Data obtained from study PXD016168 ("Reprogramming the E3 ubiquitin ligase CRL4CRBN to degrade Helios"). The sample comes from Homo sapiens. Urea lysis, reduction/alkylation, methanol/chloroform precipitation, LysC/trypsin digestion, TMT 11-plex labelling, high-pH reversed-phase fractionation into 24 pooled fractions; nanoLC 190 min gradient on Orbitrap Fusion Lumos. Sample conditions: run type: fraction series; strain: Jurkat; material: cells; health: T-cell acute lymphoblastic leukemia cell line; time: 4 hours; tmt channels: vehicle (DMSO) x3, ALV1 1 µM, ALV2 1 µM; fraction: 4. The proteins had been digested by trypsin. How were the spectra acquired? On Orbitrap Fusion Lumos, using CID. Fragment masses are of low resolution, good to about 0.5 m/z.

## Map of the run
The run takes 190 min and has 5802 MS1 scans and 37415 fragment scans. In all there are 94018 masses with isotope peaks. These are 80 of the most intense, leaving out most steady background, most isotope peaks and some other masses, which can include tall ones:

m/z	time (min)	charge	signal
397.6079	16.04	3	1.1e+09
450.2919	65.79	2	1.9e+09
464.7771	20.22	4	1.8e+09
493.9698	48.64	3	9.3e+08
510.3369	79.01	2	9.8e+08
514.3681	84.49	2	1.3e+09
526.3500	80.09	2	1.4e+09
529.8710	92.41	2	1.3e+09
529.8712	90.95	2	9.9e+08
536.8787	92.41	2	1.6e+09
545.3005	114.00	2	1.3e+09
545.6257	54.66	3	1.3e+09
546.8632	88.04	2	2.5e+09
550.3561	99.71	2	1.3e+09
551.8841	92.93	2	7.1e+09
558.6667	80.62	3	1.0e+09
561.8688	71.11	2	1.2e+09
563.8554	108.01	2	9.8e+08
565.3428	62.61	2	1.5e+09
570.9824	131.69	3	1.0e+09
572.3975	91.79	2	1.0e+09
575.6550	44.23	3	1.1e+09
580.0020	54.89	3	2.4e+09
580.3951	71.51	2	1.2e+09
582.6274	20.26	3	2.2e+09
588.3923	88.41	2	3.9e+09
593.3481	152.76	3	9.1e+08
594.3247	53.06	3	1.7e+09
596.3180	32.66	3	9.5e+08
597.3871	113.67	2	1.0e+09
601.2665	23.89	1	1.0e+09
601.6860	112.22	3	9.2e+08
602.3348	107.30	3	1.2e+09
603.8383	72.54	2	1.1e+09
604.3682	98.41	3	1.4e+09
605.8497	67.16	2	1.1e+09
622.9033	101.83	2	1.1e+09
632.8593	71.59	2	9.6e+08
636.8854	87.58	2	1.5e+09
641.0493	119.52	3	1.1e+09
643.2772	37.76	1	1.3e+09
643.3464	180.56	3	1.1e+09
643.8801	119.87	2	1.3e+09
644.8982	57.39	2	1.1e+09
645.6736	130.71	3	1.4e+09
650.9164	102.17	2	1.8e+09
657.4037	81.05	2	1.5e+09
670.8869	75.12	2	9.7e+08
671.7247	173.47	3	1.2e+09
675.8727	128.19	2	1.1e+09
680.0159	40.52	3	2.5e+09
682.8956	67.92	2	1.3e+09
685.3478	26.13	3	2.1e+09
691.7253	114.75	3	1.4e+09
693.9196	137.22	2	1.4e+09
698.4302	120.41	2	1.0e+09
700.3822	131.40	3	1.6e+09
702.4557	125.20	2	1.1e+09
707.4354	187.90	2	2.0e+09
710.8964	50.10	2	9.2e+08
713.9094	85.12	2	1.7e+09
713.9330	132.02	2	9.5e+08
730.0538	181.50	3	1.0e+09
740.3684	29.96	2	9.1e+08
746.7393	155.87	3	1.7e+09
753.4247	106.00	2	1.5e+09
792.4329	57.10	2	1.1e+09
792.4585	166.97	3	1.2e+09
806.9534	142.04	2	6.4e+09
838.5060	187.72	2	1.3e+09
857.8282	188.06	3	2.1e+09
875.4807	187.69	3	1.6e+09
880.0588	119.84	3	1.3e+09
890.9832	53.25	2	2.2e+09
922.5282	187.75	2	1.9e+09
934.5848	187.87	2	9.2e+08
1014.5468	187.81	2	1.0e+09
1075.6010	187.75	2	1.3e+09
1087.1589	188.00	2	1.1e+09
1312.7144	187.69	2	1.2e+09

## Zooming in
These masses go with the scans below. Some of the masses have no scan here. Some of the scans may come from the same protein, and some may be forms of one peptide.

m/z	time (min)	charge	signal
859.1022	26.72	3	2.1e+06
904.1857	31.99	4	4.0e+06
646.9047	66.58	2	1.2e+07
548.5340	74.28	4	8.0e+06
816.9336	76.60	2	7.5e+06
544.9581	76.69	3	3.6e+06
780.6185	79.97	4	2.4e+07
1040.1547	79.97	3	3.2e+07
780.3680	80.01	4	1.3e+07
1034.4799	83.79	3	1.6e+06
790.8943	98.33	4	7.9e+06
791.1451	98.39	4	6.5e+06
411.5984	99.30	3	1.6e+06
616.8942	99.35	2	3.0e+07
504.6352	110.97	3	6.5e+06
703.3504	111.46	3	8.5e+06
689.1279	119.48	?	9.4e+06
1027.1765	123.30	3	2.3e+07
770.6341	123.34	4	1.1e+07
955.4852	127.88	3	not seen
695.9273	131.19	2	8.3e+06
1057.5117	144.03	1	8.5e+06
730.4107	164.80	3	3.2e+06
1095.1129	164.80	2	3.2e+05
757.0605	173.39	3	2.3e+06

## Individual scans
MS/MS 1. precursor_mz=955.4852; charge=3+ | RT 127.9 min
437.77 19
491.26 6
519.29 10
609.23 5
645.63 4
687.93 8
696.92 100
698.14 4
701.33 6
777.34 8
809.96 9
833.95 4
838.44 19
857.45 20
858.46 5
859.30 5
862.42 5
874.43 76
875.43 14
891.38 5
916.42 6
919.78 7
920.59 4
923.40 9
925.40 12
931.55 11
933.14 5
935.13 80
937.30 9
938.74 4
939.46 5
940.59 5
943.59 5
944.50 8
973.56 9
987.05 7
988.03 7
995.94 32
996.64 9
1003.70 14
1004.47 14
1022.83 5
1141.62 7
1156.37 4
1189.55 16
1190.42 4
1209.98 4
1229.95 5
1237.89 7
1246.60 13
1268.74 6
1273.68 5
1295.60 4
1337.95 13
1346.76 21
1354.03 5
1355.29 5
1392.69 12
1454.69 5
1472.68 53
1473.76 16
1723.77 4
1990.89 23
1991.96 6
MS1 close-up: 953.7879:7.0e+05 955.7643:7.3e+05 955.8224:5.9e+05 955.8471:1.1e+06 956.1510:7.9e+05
Possible identities:
1. [TMT6plex]-ETIQGTGSWGPEPPGPGIPPAYSSPR | 99%
Source protein: Sentrin-specific protease 3 (SENP3, Q9H4L4)
Matched peaks:
y8 2+ 437.77
y5 609.23
y14-H2O 2+ 687.93
y14 2+ 696.92
b4 701.33
y7 777.34
y16 2+ 809.96
b14 2+ 833.95
y17 2+ 838.44
y8-NH3 857.45
y8-NH3 isotope 858.46
b15 2+ 862.42
y8 874.43
y8 isotope 875.43
b7 916.42
y18 2+ 931.55
b17 2+ 939.46
b18-H2O 2+ 987.05
b18 2+ 995.94
y20 2+ 1003.70
y11 1141.62
b9 1189.55
b9 isotope 1190.42
b22 2+ 1209.98
b10 1246.60
y13 1295.60
y14 1392.69
b12-H2O 1454.69
b12 1472.68
b12 isotope 1473.76
b15 1723.77
b18 1990.89
b18 isotope 1991.96

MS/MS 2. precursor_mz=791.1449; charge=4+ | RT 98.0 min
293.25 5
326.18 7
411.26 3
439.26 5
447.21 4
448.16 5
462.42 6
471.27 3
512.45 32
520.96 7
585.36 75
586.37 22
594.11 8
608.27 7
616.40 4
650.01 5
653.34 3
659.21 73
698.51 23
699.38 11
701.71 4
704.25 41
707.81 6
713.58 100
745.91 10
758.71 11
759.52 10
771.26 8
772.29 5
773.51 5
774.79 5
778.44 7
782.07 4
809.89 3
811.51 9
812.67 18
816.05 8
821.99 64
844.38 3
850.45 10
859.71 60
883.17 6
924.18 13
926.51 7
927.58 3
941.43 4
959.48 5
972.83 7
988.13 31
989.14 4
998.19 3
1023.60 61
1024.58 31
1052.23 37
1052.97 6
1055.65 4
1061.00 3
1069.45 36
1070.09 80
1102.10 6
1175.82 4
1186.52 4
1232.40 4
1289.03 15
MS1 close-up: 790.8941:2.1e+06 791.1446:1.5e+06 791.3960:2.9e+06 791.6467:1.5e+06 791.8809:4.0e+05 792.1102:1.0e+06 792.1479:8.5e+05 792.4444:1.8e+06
Possible identities:
1. [TMT6plex]-SQYYSTVGGSHPHSEQYPDLLPLEAR at M+1 | 98%
Source protein: Dynamin-binding protein (DNMBP, Q6XZF7)
Matched peaks:
y5 2+ 293.25
y4-NH3 471.27
y9 2+ 512.45
y5 585.36
y5 isotope 586.37
y10 2+ 594.11
b3 608.27
b16 3+ 659.21
y6 698.51
y6 isotope 699.38
b17 3+ 713.58
b18 3+ 745.91
b4 771.26
y7 811.51
b20 3+ 821.99
b14-H2O 2+ 850.45
b14 2+ or b21 3+ 859.71
y15 2+ 883.17
b15 2+ 924.18
y8 926.51
y8 isotope 927.58
b6-H2O 941.43
b6 959.48
b16 2+ 988.13
y9 1023.60
y9 isotope 1024.58
y19 2+ 1052.23
b17 2+ 1069.45
b19 2+ 1175.82
b21 2+ 1289.03

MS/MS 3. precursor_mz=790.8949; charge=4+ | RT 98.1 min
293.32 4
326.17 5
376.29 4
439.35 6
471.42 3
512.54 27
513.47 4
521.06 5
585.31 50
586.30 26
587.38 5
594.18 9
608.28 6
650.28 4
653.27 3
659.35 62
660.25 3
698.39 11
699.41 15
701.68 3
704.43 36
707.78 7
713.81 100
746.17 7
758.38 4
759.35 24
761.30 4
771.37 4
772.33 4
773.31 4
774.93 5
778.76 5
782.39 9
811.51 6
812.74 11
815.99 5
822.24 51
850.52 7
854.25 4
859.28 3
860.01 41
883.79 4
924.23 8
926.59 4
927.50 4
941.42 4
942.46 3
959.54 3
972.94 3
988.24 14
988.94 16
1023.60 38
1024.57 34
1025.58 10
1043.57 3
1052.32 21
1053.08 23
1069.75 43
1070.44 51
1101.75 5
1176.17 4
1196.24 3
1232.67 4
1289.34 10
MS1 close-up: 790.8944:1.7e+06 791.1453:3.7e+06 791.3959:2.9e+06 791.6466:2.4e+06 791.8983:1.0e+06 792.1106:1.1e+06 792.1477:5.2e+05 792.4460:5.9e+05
Possible identities:
1. [TMT6plex]-SQYYSTVGGSHPHSEQYPDLLPLEAR | 99%
Source protein: Dynamin-binding protein (DNMBP, Q6XZF7)
Matched peaks:
y5 2+ 293.32
y9 2+ 512.54
y5 585.31
y10 2+ 594.18
b3 608.28
b16 3+ 659.35
y6 698.39
b17 3+ 713.81
b4 771.37
y7 811.51
b15 2+ 924.23
y8 926.59
b6-H2O 941.42
b6 959.54
b16 2+ 988.24
y9 1023.60
y19 2+ 1052.32
b17 2+ 1069.75
y20 2+ 1101.75

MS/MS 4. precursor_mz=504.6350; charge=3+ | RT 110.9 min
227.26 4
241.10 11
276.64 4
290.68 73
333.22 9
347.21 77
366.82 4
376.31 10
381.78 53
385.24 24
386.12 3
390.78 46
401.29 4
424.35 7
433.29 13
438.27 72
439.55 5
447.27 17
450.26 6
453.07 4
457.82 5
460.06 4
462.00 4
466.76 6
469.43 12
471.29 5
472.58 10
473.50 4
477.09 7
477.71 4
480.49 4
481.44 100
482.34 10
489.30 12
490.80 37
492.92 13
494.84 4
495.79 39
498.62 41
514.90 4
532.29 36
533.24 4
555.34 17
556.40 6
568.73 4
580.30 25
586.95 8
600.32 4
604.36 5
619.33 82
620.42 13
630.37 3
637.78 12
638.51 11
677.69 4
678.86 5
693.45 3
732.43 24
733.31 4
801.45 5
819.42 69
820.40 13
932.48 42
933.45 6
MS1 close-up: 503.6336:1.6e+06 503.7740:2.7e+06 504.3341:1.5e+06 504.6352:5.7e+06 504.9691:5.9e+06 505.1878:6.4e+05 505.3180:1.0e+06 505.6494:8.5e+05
Possible identities:
1. [TMT6plex]-NHVLSLSFPIR | 99%
Source protein: Glutamate dehydrogenase 2, mitochondrial (GLUD2, P49448) (or a close relative)
Matched peaks:
b2 2+ 241.10
b3 2+ 290.68
b4 2+ 347.21
y6 2+ 366.82
b5-H2O 2+ 381.78
y3 385.24
y3 isotope 386.12
b5 2+ 390.78
b6-H2O 2+ 438.27
b6 2+ 447.27
y8 2+ 466.76
b7 2+ 490.80
precursor-H2O 3+ 498.62
y4 532.29
y4 isotope 533.24
b8-H2O 2+ 555.34
b3 580.30
y5 619.33
y5 isotope 620.42
b4 693.45
y6 732.43
y6 isotope 733.31
y7-H2O 801.45
y7 819.42
y7 isotope 820.40
y8 932.48
y8 isotope 933.45

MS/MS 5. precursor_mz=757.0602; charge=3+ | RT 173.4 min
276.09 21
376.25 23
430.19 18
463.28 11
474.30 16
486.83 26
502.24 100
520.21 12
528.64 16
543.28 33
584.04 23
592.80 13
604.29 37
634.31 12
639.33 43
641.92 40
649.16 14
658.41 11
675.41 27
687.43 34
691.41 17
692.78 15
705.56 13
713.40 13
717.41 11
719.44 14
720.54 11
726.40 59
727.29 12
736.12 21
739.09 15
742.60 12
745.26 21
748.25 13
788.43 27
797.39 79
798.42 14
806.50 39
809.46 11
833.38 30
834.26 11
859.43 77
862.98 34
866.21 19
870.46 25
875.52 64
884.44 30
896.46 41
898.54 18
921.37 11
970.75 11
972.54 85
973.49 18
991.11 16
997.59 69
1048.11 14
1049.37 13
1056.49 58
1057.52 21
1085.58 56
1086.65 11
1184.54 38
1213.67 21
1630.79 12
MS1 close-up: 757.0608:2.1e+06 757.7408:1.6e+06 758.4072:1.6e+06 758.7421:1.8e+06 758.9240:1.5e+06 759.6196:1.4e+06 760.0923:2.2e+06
Possible identities:
1. [TMT6plex]-VC[Carbamidomethyl]N[Deamidated]ALALLQC[Carbamidomethyl]VASHPETR | 98%
Source protein: CCR4-NOT transcription complex subunit 9 (CNOT9, Q92600)
Matched peaks:
y2 276.09
b6 2+ 430.19
b7 2+ 486.83
y4 502.24
y9 2+ 528.64
b8 2+ 543.28
y10 2+ 592.80
b3 604.29
y5 639.33
y11 2+ 649.16
b4-NH3 658.41
b4 675.41
b10 2+ 687.43
y6 726.40
y6 isotope 727.29
b5 788.43
y7 797.39
y7 isotope 798.42
y15 2+ 833.38
b6 859.43
b14-H2O 2+ 875.52
b14 2+ 884.44
y8 896.46
b7 972.54
b7 isotope 973.49
b16 2+ 997.59
b17 2+ 1048.11
y9 1056.49
y9 isotope 1057.52
b8 1085.58
b8 isotope 1086.65
y10 1184.54
b9 1213.67
b13 1630.79

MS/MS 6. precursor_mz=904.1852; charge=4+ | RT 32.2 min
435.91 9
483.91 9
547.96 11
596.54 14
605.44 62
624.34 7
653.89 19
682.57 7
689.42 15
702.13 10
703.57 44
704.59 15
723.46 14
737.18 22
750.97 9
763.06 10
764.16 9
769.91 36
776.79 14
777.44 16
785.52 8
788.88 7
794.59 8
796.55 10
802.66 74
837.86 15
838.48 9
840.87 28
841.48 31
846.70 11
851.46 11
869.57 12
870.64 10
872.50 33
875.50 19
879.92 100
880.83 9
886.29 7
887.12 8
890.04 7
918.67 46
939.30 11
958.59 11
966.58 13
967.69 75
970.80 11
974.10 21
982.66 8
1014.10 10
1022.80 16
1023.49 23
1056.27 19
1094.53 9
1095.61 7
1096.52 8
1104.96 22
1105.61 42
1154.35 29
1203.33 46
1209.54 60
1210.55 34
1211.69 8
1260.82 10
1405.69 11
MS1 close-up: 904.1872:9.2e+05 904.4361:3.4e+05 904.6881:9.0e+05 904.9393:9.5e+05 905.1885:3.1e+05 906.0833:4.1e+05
Possible identities:
1. [TMT6plex]-HQEVQDQDPVFQGSDSSGYQS[Phospho]DHK[TMT6plex]K[TMT6plex] | 65%
2. [TMT6plex]-HQEVQDQDPVFQGSDSS[Phospho]GYQSDHK[TMT6plex]K[TMT6plex] | 20%
3. [TMT6plex]-HQEVQDQDPVFQGSDS[Phospho]SGYQSDHK[TMT6plex]K[TMT6plex] | 10%
The fragments leave the site open.
Source protein: DNA-directed RNA polymerase I subunit RPA43 (POLR1F, Q3B726)
Matched peaks for the first candidate:
y3 2+ 435.91
b6 2+ 483.91
b7 2+ 547.96
b8 2+ 605.44
b3 624.34
b9 2+ 653.89
y8-H3PO4 2+ 702.13
b10 2+ 703.57
b4 723.46
y15 3+ 737.18
y8 2+ 750.97
y17-H3PO4 3+ or y16 3+ 769.91
b11 2+ 776.79
y10-H3PO4 2+ 788.88
y9 2+ 794.59
y17 3+ 802.66
b12 2+ or y18 3+ 840.87
b5 851.46
b13 2+ 869.57
precursor-H3PO4 4+ 879.92
y12-H3PO4 2+ 890.04
y13-H3PO4 2+ 918.67
y12 2+ 939.30
b6 966.58
y13 2+ 967.69
b15 2+ 970.80
y14-H3PO4 2+ 982.66
b16 2+ 1014.10
y15-H3PO4 2+ 1056.27
b7 1094.53
b7 isotope 1095.61
y15 2+ 1104.96
y17-H3PO4 2+ or y16 2+ 1154.35
y17 2+ 1203.33
b8 1209.54
b8 isotope 1210.55
y18 2+ 1260.82
b10 1405.69

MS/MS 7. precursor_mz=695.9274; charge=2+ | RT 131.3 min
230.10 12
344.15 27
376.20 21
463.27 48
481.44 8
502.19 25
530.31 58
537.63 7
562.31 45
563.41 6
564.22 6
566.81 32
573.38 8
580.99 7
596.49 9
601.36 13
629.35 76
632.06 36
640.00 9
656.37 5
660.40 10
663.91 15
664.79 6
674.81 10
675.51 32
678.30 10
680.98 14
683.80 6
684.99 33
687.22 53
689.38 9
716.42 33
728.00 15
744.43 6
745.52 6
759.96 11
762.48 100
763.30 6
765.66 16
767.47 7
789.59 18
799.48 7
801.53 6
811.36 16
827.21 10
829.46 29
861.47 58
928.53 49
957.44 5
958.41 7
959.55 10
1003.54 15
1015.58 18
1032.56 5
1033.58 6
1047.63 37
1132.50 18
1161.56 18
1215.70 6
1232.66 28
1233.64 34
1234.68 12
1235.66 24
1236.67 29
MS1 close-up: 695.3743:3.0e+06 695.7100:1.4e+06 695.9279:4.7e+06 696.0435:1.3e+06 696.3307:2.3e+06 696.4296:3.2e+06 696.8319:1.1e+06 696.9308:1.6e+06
Possible identities:
1. [TMT6plex]-NWVSLVSK[TMT6plex] | 99%
Source protein: Pre-mRNA-splicing factor SPF27 (BCAS2, O75934)
Matched peaks:
b1 344.15
y1 376.20
y2 463.27
a2 502.19
b2 530.31
y3 562.31
y3 isotope 563.41
a3 601.36
b3 629.35
y4 675.51
precursor-H2O 2+ 687.22
b4 716.42
y5-H2O 744.43
y5 762.48
y5 isotope 763.30
a5 801.53
b5-H2O 811.36
b5 829.46
y6 861.47
b6 928.53
b7 1015.58
y7 1047.63

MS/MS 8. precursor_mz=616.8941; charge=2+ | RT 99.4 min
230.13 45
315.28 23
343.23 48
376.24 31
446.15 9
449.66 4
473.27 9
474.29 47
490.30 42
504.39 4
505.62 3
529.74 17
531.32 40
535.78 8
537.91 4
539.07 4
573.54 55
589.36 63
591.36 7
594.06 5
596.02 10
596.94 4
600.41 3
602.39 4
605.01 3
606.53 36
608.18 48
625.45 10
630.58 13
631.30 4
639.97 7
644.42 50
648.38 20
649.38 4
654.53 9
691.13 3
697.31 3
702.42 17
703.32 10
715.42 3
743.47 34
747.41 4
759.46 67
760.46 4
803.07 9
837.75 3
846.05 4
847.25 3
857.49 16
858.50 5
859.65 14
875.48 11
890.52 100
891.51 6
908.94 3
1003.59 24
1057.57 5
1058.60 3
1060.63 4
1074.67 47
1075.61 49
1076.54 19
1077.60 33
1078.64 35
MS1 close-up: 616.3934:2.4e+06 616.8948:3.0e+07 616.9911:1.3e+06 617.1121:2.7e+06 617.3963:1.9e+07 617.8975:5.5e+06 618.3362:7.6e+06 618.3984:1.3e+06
Possible identities:
1. [TMT6plex]-LMGIVNK[TMT6plex] | 99%
Source protein: DNA-directed RNA polymerase I subunit RPA43 (POLR1F, Q3B726)
Matched peaks:
a1 315.28
b1 343.23
y1 376.24
a2 or y6 2+ 446.15
y2-NH3 473.27
b2 474.29
y2 490.30
b3 531.32
y3 589.36
precursor-H2O 2+ 608.18
b4 644.42
y4 702.42
y4 isotope 703.32
a5 715.42
b5 743.47
y5 759.46
y5 isotope 760.46
b6 857.49
b6 isotope 858.50
y6 890.52
y6 isotope 891.51

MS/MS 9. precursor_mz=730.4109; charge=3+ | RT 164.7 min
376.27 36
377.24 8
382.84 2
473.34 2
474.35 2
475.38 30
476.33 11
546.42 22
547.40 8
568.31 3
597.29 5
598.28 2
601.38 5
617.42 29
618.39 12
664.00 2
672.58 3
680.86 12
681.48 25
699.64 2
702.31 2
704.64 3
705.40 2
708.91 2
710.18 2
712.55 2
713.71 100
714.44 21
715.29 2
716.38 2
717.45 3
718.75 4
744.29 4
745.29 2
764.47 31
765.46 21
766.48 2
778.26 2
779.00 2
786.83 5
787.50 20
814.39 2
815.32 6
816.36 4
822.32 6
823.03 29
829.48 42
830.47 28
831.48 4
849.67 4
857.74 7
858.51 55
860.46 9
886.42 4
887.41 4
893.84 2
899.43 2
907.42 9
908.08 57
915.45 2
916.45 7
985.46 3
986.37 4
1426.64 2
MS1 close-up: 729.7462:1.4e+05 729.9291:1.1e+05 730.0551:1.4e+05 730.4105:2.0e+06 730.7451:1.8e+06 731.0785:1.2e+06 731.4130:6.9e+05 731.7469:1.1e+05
Possible identities:
1. [TMT6plex]-NC[Carbamidomethyl]IIVPNGDNVFAAVK[TMT6plex] | 90%
Source protein: Histone PARylation factor 1 (HPF1, Q9NWY4) (or a close relative)
Matched peaks:
y1 376.27
y1 isotope 377.24
y5 2+ 382.84
y2 475.38
y2 isotope 476.33
y3 546.42
y3 isotope 547.40
y4 617.42
y4 isotope 618.39
y11 2+ 680.86
b11 2+ 713.71
y5 764.47
b5 829.48
b5 isotope 830.47
b15 2+ 907.42

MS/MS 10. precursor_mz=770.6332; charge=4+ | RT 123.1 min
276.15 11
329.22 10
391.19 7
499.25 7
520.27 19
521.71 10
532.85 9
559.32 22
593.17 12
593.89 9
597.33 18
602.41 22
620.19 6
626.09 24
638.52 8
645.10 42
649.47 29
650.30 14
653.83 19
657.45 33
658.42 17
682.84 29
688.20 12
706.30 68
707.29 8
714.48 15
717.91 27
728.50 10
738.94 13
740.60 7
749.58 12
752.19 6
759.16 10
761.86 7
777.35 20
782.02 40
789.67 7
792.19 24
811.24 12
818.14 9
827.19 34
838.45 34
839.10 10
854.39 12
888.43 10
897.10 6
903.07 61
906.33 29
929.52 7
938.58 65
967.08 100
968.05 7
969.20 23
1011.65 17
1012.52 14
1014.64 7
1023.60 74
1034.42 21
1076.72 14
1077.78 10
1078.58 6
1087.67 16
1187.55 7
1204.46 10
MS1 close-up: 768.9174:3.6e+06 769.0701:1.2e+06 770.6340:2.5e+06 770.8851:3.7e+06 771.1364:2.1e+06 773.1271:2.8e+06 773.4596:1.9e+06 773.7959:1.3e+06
Possible identities:
1. [TMT6plex]-EQVHQGGVELQQLEAGLQEAGEEDTR | 99%
Source protein: Kinetochore protein Spc24 (SPC24, Q8NBT2)
Matched peaks:
y2 276.15
y3 391.19
y4 520.27
b8 2+ 532.85
b9 2+ 597.33
y12 2+ 638.52
b10 2+ 653.83
y6 706.30
y6 isotope 707.29
b11 2+ 717.91
y7 777.35
b12 2+ 782.02
b13 2+ 838.45
b14 2+ 903.07
y8 906.33
b15-H2O 2+ 929.52
b15 2+ 938.58
b16 2+ 967.08
b17-H2O 2+ 1014.64
b17 2+ 1023.60
y9 1034.42
b18 2+ 1087.67
y11 1204.46

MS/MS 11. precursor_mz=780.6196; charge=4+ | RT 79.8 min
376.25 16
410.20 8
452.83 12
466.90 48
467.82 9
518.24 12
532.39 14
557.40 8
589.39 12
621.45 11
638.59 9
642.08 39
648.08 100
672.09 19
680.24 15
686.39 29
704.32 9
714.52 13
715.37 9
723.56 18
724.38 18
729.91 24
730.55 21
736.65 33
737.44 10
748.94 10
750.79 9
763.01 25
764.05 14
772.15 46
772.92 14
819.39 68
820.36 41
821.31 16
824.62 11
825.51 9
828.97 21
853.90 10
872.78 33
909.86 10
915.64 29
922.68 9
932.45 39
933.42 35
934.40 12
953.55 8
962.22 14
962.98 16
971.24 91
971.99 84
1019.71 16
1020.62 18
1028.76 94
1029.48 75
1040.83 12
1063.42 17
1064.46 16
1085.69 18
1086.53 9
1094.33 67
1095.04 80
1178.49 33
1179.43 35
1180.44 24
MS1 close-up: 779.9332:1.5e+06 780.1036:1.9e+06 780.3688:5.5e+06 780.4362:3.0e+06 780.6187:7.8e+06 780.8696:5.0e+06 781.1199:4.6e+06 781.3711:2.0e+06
Possible identities:
1. [TMT6plex]-GC[Carbamidomethyl]AADDIMDPTSLAETQEDHNGGQK[TMT6plex] at M+1 | 90%
Source protein: Integrin beta-2 (ITGB2, P05107)
Matched peaks:
y1 376.25
b3 518.24
y8 2+ 557.40
b4 589.39
y9 2+ 621.45
y16 3+ 648.08
y10 2+ 672.09
b5-H2O or y17 3+ 686.39
b5 704.32
y18 3+ 729.91
y11 2+ 736.65
y12 2+ 772.15
b6 819.39
b6 isotope 820.36
b14 2+ 824.62
y15 2+ 922.68
b7 932.45
y16 2+ 971.24
y17 2+ 1028.76
b8 1063.42
y18 2+ 1094.33
b9 1178.49

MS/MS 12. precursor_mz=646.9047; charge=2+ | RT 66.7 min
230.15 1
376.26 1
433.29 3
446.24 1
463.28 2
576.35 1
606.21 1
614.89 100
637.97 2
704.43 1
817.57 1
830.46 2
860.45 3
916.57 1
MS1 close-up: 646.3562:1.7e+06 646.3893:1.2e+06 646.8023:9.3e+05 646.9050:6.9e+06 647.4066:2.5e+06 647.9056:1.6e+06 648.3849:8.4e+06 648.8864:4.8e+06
Possible identities:
1. [TMT6plex]-M[Oxidation]VLQLSK[TMT6plex] | 90%
Source protein: CCR4-NOT transcription complex subunit 9 (CNOT9, Q92600)
Matched peaks:
y1 376.26
y2 463.28
y3 576.35
precursor-H2O 2+ 637.97
b5 830.46

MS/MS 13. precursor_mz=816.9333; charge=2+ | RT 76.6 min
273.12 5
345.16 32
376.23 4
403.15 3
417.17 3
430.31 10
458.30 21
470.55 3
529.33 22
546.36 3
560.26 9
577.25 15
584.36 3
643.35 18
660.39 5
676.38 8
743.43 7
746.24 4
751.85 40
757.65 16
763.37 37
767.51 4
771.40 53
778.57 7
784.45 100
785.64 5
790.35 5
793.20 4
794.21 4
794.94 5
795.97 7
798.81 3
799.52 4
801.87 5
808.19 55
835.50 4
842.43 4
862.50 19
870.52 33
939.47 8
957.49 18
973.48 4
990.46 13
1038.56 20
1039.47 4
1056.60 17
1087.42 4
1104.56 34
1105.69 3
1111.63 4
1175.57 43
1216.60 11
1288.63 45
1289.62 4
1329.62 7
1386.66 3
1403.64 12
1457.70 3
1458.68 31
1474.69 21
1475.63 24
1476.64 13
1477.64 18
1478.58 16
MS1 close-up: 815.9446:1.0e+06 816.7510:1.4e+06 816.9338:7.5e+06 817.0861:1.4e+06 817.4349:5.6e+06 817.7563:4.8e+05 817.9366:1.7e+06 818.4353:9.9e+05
Possible identities:
1. [TMT6plex]-DLANQVSVC[Carbamidomethyl]LER | 99%
Source protein: Nuclear receptor coactivator 4 (NCOA4, Q13772)
Matched peaks:
b1 345.16
y3 417.17
a2 430.31
b2 458.30
b3 529.33
y4-NH3 560.26
y4 577.25
b4 643.35
y5 676.38
a5 743.43
y6 763.37
b5 771.40
precursor-H2O 2+ 808.19
a6 842.43
y7 862.50
b6 870.52
b7-H2O 939.47
b7 957.49
y8-NH3 973.48
y8 990.46
b8-H2O 1038.56
b8 1056.60
y9-NH3 1087.42
y9 1104.56
y9 isotope 1105.69
y10 1175.57
b9 1216.60
y11 1288.63
y11 isotope 1289.62
b10 1329.62
b11 1458.68

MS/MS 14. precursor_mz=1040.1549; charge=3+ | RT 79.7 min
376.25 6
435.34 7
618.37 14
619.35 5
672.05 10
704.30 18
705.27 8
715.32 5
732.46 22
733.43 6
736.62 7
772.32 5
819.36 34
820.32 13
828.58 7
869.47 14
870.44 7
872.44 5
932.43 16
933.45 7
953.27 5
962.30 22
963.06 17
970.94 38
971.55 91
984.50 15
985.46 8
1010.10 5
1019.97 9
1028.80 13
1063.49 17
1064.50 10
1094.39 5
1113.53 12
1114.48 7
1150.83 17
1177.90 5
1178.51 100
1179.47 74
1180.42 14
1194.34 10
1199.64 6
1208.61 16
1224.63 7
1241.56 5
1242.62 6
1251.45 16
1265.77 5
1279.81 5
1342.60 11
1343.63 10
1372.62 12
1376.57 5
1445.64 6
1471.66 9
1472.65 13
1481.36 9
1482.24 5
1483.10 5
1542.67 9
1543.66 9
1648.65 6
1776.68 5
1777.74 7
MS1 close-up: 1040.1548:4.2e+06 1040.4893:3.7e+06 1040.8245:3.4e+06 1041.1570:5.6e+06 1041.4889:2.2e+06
Possible identities:
1. [TMT6plex]-GC[Carbamidomethyl]AADDIMDPTSLAETQEDHNGGQK[TMT6plex] | 99%
Source protein: Integrin beta-2 (ITGB2, P05107)
Matched peaks:
y1 376.25
y6 2+ 435.34
y4 618.37
y4 isotope 619.35
y10 2+ 672.05
b5 704.30
b5 isotope 705.27
y5-NH3 715.32
y5 732.46
y5 isotope 733.43
y12 2+ 772.32
b6 819.36
b6 isotope 820.32
y13 2+ 828.58
y6 869.47
y6 isotope 870.44
b7 932.43
b7 isotope 933.45
y16 2+ 970.94
y7 984.50
y7 isotope 985.46
y17-NH3 2+ or y17-H2O 2+ 1019.97
y17 2+ 1028.80
b8 1063.49
b8 isotope 1064.50
y8 1113.53
y8 isotope 1114.48
y19 2+ 1150.83
b9 1178.51
b9 isotope 1179.47
b20 2+ 1194.34
y9-NH3 1224.63
y9 1241.56
b21 2+ 1251.45
y21 2+ 1265.77
b22 2+ 1279.81
y10 1342.60
y10 isotope 1343.63
b11 1376.57
b12-H2O 1445.64
y11 1471.66
y12 1542.67
y12 isotope 1543.66
b15 1776.68

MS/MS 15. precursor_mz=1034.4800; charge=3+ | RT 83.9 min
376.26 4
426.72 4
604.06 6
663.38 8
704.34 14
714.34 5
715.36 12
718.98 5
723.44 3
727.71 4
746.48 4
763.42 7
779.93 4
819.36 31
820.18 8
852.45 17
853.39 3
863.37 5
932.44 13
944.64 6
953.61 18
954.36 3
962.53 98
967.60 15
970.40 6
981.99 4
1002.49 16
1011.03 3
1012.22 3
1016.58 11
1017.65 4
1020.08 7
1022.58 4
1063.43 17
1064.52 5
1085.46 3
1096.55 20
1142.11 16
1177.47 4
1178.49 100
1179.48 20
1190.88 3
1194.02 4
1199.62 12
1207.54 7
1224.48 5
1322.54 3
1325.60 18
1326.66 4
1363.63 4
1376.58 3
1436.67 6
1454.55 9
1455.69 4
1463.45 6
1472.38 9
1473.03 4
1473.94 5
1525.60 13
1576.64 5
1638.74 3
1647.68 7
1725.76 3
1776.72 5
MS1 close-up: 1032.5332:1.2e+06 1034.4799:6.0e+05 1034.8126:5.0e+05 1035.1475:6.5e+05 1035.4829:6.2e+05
Against scan 14, the neutral mass is about 17.02 Da lighter. The peaks in common include that scan's b6, b7, b8, b9, b11, b15, b20 2+ and y1. Shifted by that mass, divided by the ion's charge: that scan's y5 to 715.36, y6 to 852.45, y6 2+ to 426.72, y7 to 967.60, y8 to 1096.55.
Possible identities:
1. [TMT6plex]-GC[Carbamidomethyl]AADDIMDPTSLAETQEDHN[Ammonia-loss]GGQK[TMT6plex] | 65%
2. [TMT6plex]-GC[Carbamidomethyl]AADDIMDPTSLAETQEDHNGGQ[Ammonia-loss]K[TMT6plex] | 5%
3. none of these | 30%
The fragments leave the site open.
Source protein: Integrin beta-2 (ITGB2, P05107), if the peptide is right
Matched peaks for the first candidate:
y1 376.26
y6 2+ 426.72
y10 2+ 663.38
b5 704.34
y5 715.36
b12-H2O 2+ 723.44
y12 2+ 763.42
b13-H2O 2+ 779.93
b6 819.36
y6 852.45
y6 isotope 853.39
y14 2+ 863.37
b7 932.44
y16-H2O 2+ 953.61
y16 2+ 962.53
y7 967.60
y17-H2O 2+ 1011.03
y17 2+ 1020.08
b8 1063.43
b8 isotope 1064.52
y18 2+ 1085.46
y8 1096.55
y19 2+ 1142.11
b9 1178.49
b9 isotope 1179.48
b20 2+ 1194.02
y20 2+ 1199.62
y9-NH3 1207.54
y9 1224.48
y10 1325.60
y10 isotope 1326.66
b24 2+ 1363.63
b11 1376.58
y11-H2O 1436.67
y11 1454.55
y11 isotope 1455.69
y12 1525.60
b13 1576.64
y13 1638.74
b14 1647.68
y14 1725.76
b15 1776.72

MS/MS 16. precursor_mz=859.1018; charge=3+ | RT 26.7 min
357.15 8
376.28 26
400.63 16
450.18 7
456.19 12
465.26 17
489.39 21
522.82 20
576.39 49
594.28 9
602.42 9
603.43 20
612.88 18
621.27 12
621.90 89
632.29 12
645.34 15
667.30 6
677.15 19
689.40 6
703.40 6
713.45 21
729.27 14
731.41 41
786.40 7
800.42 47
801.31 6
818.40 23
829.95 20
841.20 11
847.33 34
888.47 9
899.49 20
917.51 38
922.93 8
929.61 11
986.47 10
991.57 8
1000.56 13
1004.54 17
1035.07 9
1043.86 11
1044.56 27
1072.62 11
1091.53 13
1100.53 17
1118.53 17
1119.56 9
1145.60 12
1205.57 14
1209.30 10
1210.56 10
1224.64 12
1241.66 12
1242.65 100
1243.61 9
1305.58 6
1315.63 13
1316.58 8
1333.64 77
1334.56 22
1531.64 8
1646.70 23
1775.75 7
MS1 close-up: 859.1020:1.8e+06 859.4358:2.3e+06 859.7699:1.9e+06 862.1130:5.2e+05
Possible identities:
1. [TMT6plex]-EESGVSVSNSQPTN[Deamidated]ESHSIK[TMT6plex] | 99%
Source protein: Equilibrative nucleoside transporter 1 (SLC29A1, Q99808)
Matched peaks:
y4 2+ 357.15
y1 376.28
y6 2+ 465.26
y2 489.39
y7 2+ 522.82
y3 576.39
b10-H2O 2+ 594.28
b10 2+ 603.43
y9 2+ 621.90
b4 632.29
b11 2+ 667.30
a5 703.40
y4 713.45
y11 2+ 729.27
b5 731.41
y12 2+ 786.40
y5 800.42
y5 isotope 801.31
b6 818.40
y13 2+ 829.95
b15 2+ 888.47
b7-H2O 899.49
b7 917.51
y6 929.61
b8-H2O 986.47
b17-H2O 2+ 991.57
b17 2+ 1000.56
b8 1004.54
b18-H2O 2+ 1035.07
y7 1044.56
b19-H2O 2+ 1091.53
b19 2+ or b9-H2O 1100.53
b9 1118.53
b9 isotope 1119.56
y8 1145.60
b10 1205.57
y9-H2O 1224.64
y9 1242.65
y9 isotope 1243.61
b11-H2O 1315.63
b11-H2O isotope 1316.58
b11 1333.64
b11 isotope 1334.56
b13 1531.64
b14 1646.70
b15 1775.75

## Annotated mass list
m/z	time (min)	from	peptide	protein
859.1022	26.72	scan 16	[TMT6plex]-EESGVSVSNSQPTN[Deamidated]ESHSIK[TMT6plex]	SLC29A1
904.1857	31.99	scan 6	[TMT6plex]-HQEVQDQDPVFQGSDSSGYQS[Phospho]DHK[TMT6plex]K[TMT6plex] (site uncertain)	POLR1F
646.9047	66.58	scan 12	[TMT6plex]-M[Oxidation]VLQLSK[TMT6plex]	CNOT9
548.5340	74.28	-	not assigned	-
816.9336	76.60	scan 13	[TMT6plex]-DLANQVSVC[Carbamidomethyl]LER	NCOA4
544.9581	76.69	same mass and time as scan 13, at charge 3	[TMT6plex]-DLANQVSVC[Carbamidomethyl]LER	NCOA4
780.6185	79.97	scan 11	[TMT6plex]-GC[Carbamidomethyl]AADDIMDPTSLAETQEDHNGGQK[TMT6plex] at M+1	ITGB2
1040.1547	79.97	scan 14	[TMT6plex]-GC[Carbamidomethyl]AADDIMDPTSLAETQEDHNGGQK[TMT6plex]	ITGB2
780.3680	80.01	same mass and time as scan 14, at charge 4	[TMT6plex]-GC[Carbamidomethyl]AADDIMDPTSLAETQEDHNGGQK[TMT6plex]	ITGB2
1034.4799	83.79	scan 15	[TMT6plex]-GC[Carbamidomethyl]AADDIMDPTSLAETQEDHN[Ammonia-loss]GGQK[TMT6plex] (uncertain)	ITGB2, if the peptide is right
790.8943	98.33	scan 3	[TMT6plex]-SQYYSTVGGSHPHSEQYPDLLPLEAR	DNMBP
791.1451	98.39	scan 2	[TMT6plex]-SQYYSTVGGSHPHSEQYPDLLPLEAR at M+1	DNMBP
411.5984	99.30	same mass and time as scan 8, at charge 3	[TMT6plex]-LMGIVNK[TMT6plex]	POLR1F
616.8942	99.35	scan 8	[TMT6plex]-LMGIVNK[TMT6plex]	POLR1F
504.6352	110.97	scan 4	[TMT6plex]-NHVLSLSFPIR	GLUD2 (or a close relative)
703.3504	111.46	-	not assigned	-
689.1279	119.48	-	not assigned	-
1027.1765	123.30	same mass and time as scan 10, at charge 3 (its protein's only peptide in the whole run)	[TMT6plex]-EQVHQGGVELQQLEAGLQEAGEEDTR	SPC24 (rests on one peptide)
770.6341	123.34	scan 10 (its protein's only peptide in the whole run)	[TMT6plex]-EQVHQGGVELQQLEAGLQEAGEEDTR	SPC24 (rests on one peptide)
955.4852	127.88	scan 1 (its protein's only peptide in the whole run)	[TMT6plex]-ETIQGTGSWGPEPPGPGIPPAYSSPR	SENP3 (rests on one peptide)
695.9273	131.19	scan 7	[TMT6plex]-NWVSLVSK[TMT6plex]	BCAS2
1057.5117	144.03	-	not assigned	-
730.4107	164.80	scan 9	[TMT6plex]-NC[Carbamidomethyl]IIVPNGDNVFAAVK[TMT6plex]	HPF1 (or a close relative)
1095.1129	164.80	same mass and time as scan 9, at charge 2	[TMT6plex]-NC[Carbamidomethyl]IIVPNGDNVFAAVK[TMT6plex]	HPF1 (or a close relative)
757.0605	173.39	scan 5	[TMT6plex]-VC[Carbamidomethyl]N[Deamidated]ALALLQC[Carbamidomethyl]VASHPETR	CNOT9

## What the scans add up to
- Scans 5 and 12: 2 peptides of CCR4-NOT transcription complex subunit 9 (CNOT9, Q92600). These scans cover residues 90-107 and 216-222 of its 299 residues.
- Scans 6 and 8: 2 peptides of DNA-directed RNA polymerase I subunit RPA43 (POLR1F, Q3B726). These scans cover residues 131-137 and 284-308 of its 338 residues.